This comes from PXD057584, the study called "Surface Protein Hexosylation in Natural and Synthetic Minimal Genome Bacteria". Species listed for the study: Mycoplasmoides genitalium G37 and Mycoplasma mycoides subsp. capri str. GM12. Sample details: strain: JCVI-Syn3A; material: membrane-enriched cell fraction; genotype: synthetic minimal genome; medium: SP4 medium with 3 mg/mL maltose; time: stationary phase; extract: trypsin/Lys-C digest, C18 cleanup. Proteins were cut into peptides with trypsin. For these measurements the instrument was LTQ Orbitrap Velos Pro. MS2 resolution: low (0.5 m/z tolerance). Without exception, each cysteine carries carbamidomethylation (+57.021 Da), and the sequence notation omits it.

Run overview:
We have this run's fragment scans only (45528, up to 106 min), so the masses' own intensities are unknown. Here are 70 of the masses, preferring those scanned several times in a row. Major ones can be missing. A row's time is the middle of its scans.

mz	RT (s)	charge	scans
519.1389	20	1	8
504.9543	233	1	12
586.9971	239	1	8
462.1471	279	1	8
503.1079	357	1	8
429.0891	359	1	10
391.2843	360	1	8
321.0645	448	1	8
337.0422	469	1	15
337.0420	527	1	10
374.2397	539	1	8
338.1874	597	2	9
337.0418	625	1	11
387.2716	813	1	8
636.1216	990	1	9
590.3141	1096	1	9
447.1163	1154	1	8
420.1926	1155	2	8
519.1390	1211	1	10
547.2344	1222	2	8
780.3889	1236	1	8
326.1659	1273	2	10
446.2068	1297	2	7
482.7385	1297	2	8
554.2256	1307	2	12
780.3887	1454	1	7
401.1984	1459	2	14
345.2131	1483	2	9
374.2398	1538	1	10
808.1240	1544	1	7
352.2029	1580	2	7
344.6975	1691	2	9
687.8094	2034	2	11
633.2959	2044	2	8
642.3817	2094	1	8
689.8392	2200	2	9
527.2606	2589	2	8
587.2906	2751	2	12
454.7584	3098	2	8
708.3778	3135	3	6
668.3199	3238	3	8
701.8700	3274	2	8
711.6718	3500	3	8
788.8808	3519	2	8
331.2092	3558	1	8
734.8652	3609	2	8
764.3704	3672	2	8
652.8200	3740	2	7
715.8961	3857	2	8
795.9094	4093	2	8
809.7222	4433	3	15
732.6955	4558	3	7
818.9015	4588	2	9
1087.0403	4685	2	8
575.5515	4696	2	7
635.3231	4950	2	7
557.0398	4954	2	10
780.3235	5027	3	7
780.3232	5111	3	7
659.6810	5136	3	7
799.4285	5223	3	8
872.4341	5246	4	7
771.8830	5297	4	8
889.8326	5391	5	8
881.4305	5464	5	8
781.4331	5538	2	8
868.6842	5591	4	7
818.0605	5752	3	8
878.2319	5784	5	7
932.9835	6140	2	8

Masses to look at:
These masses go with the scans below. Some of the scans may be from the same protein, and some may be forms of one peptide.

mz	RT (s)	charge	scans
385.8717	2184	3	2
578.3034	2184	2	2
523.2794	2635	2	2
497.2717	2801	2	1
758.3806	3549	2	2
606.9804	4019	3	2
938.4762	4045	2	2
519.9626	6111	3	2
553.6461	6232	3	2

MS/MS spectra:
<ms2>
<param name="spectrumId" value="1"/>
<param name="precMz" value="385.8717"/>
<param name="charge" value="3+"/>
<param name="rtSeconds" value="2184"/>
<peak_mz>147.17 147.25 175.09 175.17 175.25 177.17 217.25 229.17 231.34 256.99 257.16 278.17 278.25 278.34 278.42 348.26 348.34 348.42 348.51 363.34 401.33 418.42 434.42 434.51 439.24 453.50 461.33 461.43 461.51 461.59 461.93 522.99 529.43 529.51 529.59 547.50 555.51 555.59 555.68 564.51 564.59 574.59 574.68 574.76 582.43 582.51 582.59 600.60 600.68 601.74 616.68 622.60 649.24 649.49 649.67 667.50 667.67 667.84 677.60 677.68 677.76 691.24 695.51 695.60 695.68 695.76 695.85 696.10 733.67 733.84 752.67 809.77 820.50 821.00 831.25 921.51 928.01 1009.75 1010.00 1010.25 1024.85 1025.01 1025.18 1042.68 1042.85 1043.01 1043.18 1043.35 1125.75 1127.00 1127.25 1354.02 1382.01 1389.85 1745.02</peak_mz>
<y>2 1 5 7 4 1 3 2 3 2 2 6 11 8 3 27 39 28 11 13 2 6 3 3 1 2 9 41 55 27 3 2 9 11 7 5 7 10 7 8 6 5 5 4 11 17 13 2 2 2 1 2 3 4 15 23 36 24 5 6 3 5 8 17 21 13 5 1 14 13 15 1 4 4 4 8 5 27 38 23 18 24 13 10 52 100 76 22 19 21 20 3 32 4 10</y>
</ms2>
Match: IDHESLINSK, probability 0.90
Peaks accounted for: 229.17 -> b2, 231.34 -> y4^2, 348.34 -> y3, 461.51 -> y4, 461.93 -> b8^2, 564.51 -> b5-18, 574.68 -> y5, 582.51 -> b5, 677.60 -> b6-18, 695.68 -> b6, 1009.75 -> b9, 1043.01 -> y9

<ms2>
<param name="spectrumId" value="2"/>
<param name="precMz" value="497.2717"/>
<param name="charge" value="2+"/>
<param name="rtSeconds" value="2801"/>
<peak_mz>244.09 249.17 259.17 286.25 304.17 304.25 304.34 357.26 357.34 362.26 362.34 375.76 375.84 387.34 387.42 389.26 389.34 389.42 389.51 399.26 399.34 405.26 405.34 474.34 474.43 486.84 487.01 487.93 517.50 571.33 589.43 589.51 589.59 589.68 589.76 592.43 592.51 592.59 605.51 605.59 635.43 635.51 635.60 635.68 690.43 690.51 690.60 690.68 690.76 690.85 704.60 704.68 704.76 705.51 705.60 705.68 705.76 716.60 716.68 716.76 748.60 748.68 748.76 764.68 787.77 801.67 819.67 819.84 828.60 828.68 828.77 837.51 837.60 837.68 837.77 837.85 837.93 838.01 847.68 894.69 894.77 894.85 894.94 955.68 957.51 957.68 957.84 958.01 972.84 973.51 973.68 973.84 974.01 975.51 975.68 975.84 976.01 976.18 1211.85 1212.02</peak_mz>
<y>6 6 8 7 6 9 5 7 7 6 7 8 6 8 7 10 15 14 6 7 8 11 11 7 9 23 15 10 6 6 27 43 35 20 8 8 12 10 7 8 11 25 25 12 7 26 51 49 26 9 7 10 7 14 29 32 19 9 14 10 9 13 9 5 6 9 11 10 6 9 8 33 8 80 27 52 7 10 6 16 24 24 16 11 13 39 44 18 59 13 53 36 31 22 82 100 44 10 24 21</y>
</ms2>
Match: VGFTSLNQK, probability 0.90
Peaks accounted for: 304.25 -> b3, 387.34 -> b4-18, 389.34 -> y3, 405.34 -> b4, 474.43 -> b5-18, 589.51 -> y5, 605.59 -> b6, 690.60 -> y6, 819.67 -> y7-18 or a8, 837.68 -> y7, 847.68 -> b8, 894.77 -> y8

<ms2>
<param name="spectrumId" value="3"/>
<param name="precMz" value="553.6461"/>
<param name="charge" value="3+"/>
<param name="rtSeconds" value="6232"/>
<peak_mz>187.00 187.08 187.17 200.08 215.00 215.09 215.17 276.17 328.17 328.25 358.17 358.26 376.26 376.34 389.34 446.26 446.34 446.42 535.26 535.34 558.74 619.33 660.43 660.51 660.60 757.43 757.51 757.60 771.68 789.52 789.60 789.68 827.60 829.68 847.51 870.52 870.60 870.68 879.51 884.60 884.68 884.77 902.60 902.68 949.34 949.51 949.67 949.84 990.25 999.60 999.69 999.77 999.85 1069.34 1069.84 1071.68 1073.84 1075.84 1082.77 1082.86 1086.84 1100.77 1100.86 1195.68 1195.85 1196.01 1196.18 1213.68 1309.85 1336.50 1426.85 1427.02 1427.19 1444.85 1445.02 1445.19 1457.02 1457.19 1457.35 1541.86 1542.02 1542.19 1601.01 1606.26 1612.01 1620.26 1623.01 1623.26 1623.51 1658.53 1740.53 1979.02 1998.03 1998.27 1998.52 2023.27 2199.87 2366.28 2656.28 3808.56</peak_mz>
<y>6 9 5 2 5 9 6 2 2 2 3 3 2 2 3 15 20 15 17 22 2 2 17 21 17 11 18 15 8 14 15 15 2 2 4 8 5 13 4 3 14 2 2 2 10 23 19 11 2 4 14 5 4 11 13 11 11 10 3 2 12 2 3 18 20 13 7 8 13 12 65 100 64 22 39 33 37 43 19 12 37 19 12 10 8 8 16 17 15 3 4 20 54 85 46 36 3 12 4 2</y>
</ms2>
Match: TILNLSDLETLGLEK, probability 0.85; something unlisted, probability 0.15
Peaks accounted for: 187.17 -> a2, 215.17 -> b2, 276.17 -> y2, 328.25 -> b3, 389.34 -> y3, 446.34 -> y4, 660.51 -> y6, 757.51 -> b7, 789.60 -> y7, 870.68 -> b8, 884.68 -> y8-18, 902.60 -> y8, 999.69 -> b9, 1082.77 -> b10-18, 1100.86 -> b10, 1195.85 -> b11-18, 1213.68 -> b11, 1426.85 -> y13-18, 1445.02 -> y13

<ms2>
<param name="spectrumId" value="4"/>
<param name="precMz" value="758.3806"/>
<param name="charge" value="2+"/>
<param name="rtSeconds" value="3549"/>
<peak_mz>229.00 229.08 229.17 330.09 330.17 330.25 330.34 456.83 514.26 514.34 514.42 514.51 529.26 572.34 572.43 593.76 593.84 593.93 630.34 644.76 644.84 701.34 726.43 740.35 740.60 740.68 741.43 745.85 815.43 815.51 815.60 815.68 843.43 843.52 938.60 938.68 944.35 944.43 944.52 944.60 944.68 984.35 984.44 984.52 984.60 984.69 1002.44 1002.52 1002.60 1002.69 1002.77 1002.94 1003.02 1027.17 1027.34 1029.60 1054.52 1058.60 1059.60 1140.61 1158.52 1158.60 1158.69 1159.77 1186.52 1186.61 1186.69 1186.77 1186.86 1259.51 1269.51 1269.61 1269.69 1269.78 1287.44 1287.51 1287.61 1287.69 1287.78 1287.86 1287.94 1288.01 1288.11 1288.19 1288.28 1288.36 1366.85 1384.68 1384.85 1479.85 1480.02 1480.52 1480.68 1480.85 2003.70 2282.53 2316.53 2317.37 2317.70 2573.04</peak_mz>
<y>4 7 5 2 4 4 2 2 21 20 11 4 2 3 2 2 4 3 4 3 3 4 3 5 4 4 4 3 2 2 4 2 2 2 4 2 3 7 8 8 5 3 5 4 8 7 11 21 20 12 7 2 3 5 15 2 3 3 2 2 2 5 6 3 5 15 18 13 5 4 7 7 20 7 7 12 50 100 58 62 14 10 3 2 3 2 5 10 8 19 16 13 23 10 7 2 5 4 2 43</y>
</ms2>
Match: SGGGVRPGFEGGQTPL, probability 0.90
Peaks accounted for: 229.08 -> y2, 514.26 -> b6, 572.34 -> y6, 701.34 -> y7, 815.60 -> b9, 944.52 -> b10, 1002.52 -> y10, 1058.60 -> b12, 1059.60 -> b12 M+1, 1140.61 -> y11-18, 1186.69 -> b13, 1269.69 -> b14-18, 1287.69 -> b14, 1366.85 -> b15-18, 1384.68 -> b15

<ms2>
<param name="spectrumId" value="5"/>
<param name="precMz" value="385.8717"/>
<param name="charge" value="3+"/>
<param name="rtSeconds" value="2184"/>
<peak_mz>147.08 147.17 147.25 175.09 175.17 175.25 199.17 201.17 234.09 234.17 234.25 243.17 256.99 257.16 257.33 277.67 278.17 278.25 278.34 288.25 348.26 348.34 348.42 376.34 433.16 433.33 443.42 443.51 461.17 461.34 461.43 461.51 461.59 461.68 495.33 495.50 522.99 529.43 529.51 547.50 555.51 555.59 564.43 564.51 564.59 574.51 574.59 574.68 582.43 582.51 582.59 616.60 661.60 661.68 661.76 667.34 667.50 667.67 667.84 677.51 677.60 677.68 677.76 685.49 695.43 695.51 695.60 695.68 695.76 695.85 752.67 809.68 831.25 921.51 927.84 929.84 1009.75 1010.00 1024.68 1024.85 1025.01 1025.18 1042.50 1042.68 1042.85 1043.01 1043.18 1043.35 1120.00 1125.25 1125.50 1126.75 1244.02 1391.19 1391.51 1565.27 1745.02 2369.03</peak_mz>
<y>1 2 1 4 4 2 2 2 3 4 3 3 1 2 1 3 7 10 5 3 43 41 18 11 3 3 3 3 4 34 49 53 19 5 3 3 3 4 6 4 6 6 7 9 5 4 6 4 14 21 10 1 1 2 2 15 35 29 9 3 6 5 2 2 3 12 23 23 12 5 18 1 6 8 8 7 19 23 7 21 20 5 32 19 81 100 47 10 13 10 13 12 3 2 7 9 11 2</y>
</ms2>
The same precursor as scan 1 and at about the same time. Recurring here: that scan's b5, b6, b9, y3, y4, y5 and y9.
Match: IDHESLINSK, probability 0.90
Peaks accounted for: 147.25 -> y1, 234.17 -> y2, 348.34 -> y3, 443.51 -> y4-18, 461.51 -> y4, 495.50 -> b4, 564.51 -> b5-18, 574.59 -> y5, 582.51 -> b5, 661.68 -> y6, 677.60 -> b6-18, 695.60 -> b6, 927.84 -> y8, 1009.75 -> b9, 1024.68 -> y9-18, 1043.01 -> y9

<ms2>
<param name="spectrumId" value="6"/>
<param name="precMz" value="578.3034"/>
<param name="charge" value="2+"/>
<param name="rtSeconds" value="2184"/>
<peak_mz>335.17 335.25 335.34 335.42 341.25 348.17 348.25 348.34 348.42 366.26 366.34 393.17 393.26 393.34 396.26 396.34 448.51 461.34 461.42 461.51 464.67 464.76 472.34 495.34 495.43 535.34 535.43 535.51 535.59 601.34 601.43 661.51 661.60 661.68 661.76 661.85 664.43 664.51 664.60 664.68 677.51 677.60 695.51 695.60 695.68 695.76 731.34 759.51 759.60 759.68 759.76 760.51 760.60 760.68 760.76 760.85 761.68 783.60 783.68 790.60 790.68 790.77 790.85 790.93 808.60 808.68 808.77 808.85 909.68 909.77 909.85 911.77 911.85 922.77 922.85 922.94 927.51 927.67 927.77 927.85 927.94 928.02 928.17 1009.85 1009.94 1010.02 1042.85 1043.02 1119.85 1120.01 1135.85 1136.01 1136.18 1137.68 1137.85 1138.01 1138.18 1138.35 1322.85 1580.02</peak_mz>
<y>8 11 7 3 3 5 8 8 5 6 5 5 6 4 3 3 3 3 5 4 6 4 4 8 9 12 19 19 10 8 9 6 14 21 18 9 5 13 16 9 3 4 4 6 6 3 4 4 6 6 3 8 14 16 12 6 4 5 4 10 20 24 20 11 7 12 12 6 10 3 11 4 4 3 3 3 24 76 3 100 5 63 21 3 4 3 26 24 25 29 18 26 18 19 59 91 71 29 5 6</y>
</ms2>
Same neutral mass as scan 1, in a different charge state and at about the same time. Recurring here: that scan's b6, b9, y4 and y9.
Match: IDHESLINSK, probability 0.90
Peaks accounted for: 348.34 -> y3 or b3-18, 366.34 -> b3, 461.42 -> y4, 464.67 -> y8^2, 495.43 -> b4, 661.68 -> y6, 677.60 -> b6-18, 695.60 -> b6, 790.77 -> y7, 808.68 -> b7, 909.85 -> y8-18, 922.85 -> b8, 927.85 -> y8, 1009.94 -> b9, 1042.85 -> y9

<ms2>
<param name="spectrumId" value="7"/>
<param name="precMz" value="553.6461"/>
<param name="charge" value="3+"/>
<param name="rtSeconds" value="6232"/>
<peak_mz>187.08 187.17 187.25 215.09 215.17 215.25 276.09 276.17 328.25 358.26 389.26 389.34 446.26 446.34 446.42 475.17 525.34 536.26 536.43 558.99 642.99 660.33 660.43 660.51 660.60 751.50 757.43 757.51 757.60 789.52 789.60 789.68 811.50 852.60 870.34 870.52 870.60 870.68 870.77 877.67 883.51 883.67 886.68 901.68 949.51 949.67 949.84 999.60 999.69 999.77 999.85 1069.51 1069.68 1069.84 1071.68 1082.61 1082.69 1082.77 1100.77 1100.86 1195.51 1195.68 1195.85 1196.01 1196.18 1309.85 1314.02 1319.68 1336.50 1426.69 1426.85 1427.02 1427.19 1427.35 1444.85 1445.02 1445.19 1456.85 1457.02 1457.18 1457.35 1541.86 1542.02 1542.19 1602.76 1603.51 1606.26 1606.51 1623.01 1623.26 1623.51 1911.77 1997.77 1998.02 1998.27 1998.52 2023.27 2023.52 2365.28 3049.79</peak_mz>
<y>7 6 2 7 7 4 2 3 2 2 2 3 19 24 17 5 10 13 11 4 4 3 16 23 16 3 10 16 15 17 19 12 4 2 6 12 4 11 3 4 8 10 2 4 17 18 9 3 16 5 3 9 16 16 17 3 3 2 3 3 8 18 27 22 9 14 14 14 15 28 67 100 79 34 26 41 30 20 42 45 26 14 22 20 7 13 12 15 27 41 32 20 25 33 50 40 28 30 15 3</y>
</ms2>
The same precursor as scan 3 and at about the same time. Recurring here: scan 3's b9, b10, y2, y3, y4, y6, y7 and y13.
Match: TILNLSDLETLGLEK, probability 0.90
Peaks accounted for: 187.17 -> a2, 215.17 -> b2, 276.17 -> y2, 328.25 -> b3, 389.34 -> y3, 446.34 -> y4, 660.51 -> y6, 757.51 -> b7, 789.60 -> y7, 852.60 -> b8-18, 870.52 -> b8, 999.69 -> b9, 1082.69 -> b10-18, 1100.77 -> b10, 1195.85 -> b11-18, 1426.85 -> y13-18, 1445.02 -> y13

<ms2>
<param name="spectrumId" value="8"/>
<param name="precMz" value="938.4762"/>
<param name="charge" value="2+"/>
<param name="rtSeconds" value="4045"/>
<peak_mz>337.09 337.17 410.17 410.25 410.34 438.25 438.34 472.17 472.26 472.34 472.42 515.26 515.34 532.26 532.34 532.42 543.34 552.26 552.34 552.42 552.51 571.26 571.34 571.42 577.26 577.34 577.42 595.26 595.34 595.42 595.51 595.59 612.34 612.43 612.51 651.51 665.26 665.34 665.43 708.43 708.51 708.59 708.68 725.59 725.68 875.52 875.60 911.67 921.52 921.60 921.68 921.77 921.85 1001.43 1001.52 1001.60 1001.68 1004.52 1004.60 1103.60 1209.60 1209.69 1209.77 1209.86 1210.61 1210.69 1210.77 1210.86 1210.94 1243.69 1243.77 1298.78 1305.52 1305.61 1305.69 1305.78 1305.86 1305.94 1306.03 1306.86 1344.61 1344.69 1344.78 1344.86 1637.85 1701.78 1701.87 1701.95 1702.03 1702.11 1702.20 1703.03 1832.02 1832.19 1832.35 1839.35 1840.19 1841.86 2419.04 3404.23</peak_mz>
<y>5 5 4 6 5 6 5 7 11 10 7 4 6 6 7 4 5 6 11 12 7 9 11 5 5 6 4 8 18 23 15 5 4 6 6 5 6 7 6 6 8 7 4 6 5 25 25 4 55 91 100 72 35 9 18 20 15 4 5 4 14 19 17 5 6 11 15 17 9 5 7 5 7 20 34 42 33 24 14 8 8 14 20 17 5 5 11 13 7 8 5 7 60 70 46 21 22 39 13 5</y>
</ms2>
Match: unassigned

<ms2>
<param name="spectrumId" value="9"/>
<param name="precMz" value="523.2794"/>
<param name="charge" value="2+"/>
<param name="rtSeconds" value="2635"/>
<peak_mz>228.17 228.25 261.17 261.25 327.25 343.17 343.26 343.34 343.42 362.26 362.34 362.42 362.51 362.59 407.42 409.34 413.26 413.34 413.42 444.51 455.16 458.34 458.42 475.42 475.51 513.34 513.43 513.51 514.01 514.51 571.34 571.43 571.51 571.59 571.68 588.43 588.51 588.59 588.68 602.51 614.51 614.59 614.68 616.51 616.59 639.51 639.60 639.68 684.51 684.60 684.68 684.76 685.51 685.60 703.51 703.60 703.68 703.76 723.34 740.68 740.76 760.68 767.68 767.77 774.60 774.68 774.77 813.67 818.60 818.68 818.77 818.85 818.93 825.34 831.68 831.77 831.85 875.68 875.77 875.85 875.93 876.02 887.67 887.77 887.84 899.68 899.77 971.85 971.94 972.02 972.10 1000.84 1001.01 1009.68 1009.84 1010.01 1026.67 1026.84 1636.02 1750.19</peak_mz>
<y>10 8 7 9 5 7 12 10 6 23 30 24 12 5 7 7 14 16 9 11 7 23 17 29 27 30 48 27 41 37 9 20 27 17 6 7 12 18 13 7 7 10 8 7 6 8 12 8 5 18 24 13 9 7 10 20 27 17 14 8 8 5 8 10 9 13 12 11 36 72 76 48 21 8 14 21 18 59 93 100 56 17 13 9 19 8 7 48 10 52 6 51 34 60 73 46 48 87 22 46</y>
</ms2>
Match: NLDDLISKGA, probability 0.65; something unlisted, probability 0.35
Peaks accounted for: 228.17 -> b2, 343.26 -> b3, 362.34 -> y4, 458.34 -> b4, 475.42 -> y5, 514.01 -> p-18^2, 571.51 -> b5, 588.59 -> y6, 684.68 -> b6, 703.68 -> y7, 818.77 -> y8, 899.68 -> b8

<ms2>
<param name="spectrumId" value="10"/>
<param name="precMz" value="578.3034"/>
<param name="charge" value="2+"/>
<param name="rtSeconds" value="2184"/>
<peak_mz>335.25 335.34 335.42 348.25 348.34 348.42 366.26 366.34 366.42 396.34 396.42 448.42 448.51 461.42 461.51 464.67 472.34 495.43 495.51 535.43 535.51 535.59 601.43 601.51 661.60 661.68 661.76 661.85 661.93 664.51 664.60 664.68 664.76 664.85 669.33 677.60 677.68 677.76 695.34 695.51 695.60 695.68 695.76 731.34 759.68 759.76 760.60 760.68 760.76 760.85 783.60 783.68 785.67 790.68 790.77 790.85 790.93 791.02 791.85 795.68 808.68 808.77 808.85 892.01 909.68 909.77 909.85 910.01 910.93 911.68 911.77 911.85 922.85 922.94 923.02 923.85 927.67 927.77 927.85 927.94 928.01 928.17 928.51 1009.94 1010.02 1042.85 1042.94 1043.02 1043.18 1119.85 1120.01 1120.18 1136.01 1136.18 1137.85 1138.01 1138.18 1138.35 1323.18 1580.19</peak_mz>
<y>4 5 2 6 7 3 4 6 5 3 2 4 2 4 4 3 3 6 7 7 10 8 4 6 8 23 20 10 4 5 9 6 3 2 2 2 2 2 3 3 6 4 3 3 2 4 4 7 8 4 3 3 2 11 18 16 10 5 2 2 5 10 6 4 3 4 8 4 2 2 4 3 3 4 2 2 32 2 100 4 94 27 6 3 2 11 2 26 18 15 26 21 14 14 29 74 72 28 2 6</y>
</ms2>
Same precursor as scan 6 and at about the same time. The peaks in common include scan 6's b8, b9, y4, y6, y7, y8, y8^2 and y9.
Match: IDHESLINSK, probability 0.90
Peaks accounted for: 366.34 -> b3, 461.51 -> y4, 464.67 -> y8^2, 495.51 -> b4, 661.68 -> y6, 677.68 -> b6-18, 695.60 -> b6, 790.77 -> y7, 808.77 -> b7, 909.85 -> y8-18, 922.94 -> b8, 927.85 -> y8, 1009.94 -> b9, 1042.85 -> y9

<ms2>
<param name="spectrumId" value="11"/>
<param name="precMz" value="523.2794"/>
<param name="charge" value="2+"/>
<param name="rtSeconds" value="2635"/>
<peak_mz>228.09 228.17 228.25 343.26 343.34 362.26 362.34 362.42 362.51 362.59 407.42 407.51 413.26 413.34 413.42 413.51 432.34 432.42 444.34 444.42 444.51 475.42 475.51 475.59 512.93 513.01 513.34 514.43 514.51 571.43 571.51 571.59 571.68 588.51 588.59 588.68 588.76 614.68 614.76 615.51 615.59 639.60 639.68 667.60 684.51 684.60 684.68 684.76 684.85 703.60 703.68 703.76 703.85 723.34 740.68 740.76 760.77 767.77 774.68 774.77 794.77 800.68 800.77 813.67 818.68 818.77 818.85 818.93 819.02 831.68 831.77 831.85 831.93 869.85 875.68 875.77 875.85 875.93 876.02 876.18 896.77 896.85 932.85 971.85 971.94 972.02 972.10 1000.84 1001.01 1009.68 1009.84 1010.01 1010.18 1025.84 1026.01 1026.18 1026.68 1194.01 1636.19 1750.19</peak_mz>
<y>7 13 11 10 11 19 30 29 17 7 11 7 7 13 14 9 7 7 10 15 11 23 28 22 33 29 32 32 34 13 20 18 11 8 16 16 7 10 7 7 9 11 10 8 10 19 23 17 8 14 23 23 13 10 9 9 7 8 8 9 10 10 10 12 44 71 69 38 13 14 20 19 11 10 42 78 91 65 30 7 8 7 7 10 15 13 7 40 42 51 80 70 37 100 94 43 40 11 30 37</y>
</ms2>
Match: NLDDLISKGA, probability 0.55; something unlisted, probability 0.45
Peaks accounted for: 228.17 -> b2, 343.34 -> b3, 362.34 -> y4, 475.51 -> y5, 514.51 -> p-18^2, 571.51 -> b5, 588.68 -> y6, 667.60 -> b6-17, 684.68 -> b6, 703.68 -> y7, 800.68 -> y8-18, 818.77 -> y8

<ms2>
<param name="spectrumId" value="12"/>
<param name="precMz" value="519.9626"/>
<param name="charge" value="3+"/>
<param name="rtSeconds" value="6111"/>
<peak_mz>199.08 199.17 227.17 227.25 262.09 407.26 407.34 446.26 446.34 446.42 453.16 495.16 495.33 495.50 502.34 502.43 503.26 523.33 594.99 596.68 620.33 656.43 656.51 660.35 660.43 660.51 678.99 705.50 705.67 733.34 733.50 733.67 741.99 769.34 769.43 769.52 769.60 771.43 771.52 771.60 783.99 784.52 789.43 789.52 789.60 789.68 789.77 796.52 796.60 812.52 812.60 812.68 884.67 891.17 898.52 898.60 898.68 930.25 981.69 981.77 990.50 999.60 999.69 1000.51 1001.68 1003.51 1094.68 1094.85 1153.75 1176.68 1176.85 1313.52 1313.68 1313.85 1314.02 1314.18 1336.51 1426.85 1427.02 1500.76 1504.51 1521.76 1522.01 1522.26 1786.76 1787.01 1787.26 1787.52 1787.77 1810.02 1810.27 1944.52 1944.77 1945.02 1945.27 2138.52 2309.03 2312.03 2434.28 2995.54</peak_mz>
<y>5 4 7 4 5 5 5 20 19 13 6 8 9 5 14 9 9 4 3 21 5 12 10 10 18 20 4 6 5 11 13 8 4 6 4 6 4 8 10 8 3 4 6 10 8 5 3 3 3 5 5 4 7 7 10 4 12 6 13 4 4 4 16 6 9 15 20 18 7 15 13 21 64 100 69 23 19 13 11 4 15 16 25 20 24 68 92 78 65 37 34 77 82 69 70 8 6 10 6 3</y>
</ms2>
Relative to scan 3, the neutral mass is about 101.05 Da lighter. Recurring here: that scan's y4, y6 and y7. Shifted by that mass: scan 3's b3 to 227.17 (b2 here), b7 to 656.43 (b6 here), b8 to 769.34 (b7 here), b9 to 898.68 (b8 here), b10 to 999.69 (b9 here).
Match: ILNLSDLETLGLEK, probability 0.65; something unlisted, probability 0.35
Peaks accounted for: 199.08 -> a2, 227.17 -> b2, 446.26 -> y4, 523.33 -> b5-18, 656.43 -> b6, 660.51 -> y6, 769.34 -> b7, 771.52 -> y7-18, 789.52 -> y7, 884.67 -> y8-18, 898.68 -> b8, 981.69 -> b9-18, 999.69 -> b9, 1000.51 -> b9 M+1, 1094.68 -> b10-18, 1426.85 -> y13-18

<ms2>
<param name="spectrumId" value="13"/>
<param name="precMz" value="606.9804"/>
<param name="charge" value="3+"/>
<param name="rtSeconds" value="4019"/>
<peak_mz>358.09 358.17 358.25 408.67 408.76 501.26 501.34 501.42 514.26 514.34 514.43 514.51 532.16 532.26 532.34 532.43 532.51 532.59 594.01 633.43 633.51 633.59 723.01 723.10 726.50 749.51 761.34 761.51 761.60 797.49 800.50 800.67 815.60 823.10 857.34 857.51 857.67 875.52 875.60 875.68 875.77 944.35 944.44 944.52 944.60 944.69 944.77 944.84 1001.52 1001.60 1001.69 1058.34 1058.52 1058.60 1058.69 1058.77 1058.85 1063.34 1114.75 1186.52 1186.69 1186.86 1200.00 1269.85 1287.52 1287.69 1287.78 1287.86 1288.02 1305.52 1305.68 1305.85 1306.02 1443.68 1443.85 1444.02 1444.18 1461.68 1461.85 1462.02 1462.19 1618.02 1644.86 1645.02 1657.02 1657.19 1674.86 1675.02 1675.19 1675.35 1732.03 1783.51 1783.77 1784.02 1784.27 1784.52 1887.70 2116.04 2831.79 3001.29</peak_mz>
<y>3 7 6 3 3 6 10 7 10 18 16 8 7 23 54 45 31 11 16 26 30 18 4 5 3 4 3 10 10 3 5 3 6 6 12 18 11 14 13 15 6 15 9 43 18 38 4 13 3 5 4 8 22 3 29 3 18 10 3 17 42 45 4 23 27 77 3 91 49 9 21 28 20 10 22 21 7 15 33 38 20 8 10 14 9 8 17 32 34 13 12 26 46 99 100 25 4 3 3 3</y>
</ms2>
Compared with scan 4, this peptide measures about 303.17 Da heavier. Shared peaks include scan 4's b6, b9, b10, b12, b13 and b14. Shifted by that mass: that scan's y2 to 532.34 (y4 here), y6 to 875.68 (y8 here), y10 to 1305.85 (y12 here).
Match: SGGGVRPGFEGGQTPLFR, probability 0.99
Peaks accounted for: 358.17 -> b5, 408.67 -> b9^2, 501.34 -> b11^2, 514.34 -> b6, 532.34 -> y4, 594.01 -> b13^2, 633.51 -> y5, 749.51 -> b16^2, 761.51 -> y6, 797.49 -> b9-18, 815.60 -> b9, 823.10 -> b17^2, 857.51 -> y8-18 or y17-18^2, 875.68 -> y8, 944.52 -> b10, 1001.60 -> b11, 1058.69 -> b12, 1186.86 -> b13, 1269.85 -> b14-18, 1287.86 -> b14, 1305.85 -> y12, 1443.85 -> y13-18, 1462.02 -> y13, 1618.02 -> y15, 1645.02 -> b17, 1657.02 -> y16-18, 1675.19 -> y16, 1732.03 -> y17

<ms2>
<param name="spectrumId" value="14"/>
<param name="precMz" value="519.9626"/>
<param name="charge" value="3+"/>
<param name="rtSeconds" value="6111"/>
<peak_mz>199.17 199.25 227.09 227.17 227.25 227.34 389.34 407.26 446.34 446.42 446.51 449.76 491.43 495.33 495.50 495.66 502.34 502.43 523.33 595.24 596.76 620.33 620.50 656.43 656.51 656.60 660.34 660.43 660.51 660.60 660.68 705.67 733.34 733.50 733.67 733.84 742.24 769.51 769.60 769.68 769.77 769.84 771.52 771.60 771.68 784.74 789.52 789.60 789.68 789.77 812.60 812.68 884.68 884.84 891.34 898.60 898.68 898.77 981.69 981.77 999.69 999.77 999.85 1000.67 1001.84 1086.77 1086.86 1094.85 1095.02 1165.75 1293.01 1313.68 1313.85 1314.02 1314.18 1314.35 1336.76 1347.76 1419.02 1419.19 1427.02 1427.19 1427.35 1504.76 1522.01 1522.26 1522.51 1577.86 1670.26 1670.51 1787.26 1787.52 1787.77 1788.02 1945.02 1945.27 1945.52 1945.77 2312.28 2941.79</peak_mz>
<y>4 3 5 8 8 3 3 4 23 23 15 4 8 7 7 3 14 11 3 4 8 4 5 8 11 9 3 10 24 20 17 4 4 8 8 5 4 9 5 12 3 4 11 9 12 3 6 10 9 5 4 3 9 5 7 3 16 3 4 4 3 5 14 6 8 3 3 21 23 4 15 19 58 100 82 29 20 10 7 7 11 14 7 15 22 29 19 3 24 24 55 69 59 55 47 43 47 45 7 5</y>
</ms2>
Compared with scan 3, this peptide measures about 101.05 Da lighter. The peaks in common include that scan's y3, y4, y6 and y7. Moved by the same mass: that scan's b3 to 227.17 (b2 here), b7 to 656.51 (b6 here), b8 to 769.68 (b7 here), b9 to 898.68 (b8 here), b10 to 999.85 (b9 here).
Match: ILNLSDLETLGLEK, probability 0.75; something unlisted, probability 0.25
Peaks accounted for: 199.17 -> a2, 227.17 -> b2, 389.34 -> y3, 446.42 -> y4, 449.76 -> b8^2, 491.43 -> b9-18^2, 523.33 -> b5-18, 656.51 -> b6, 660.51 -> y6, 769.68 -> b7, 771.52 -> y7-18, 789.60 -> y7, 884.68 -> y8-18, 898.68 -> b8, 981.69 -> b9-18, 999.85 -> b9, 1086.77 -> y10-18, 1094.85 -> b10-18

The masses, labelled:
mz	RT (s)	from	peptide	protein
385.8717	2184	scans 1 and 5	IDHESLINSK	rplO
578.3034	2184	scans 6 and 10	IDHESLINSK	rplO
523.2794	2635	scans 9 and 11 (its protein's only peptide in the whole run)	NLDDLISKGA (uncertain)	sigA, if the peptide is right (rests on one peptide)
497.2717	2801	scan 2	VGFTSLNQK	rplO
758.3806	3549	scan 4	SGGGVRPGFEGGQTPL	rplO
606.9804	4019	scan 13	SGGGVRPGFEGGQTPLFR	rplO
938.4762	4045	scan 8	unassigned	-
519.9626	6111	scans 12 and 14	ILNLSDLETLGLEK (uncertain)	rplO, if the peptide is right
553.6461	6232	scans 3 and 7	TILNLSDLETLGLEK	rplO

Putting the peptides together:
- Scans 1, 2, 3, 4, 5, 6, 7, 10 and 13: 5 peptides of Large ribosomal subunit protein uL15 (rplO, Q6MSP3, Mycoplasma mycoides). These scans cover residues 42-59, 64-72 and 75-99 of its 145 residues. Scans 12 and 14 may belong here too.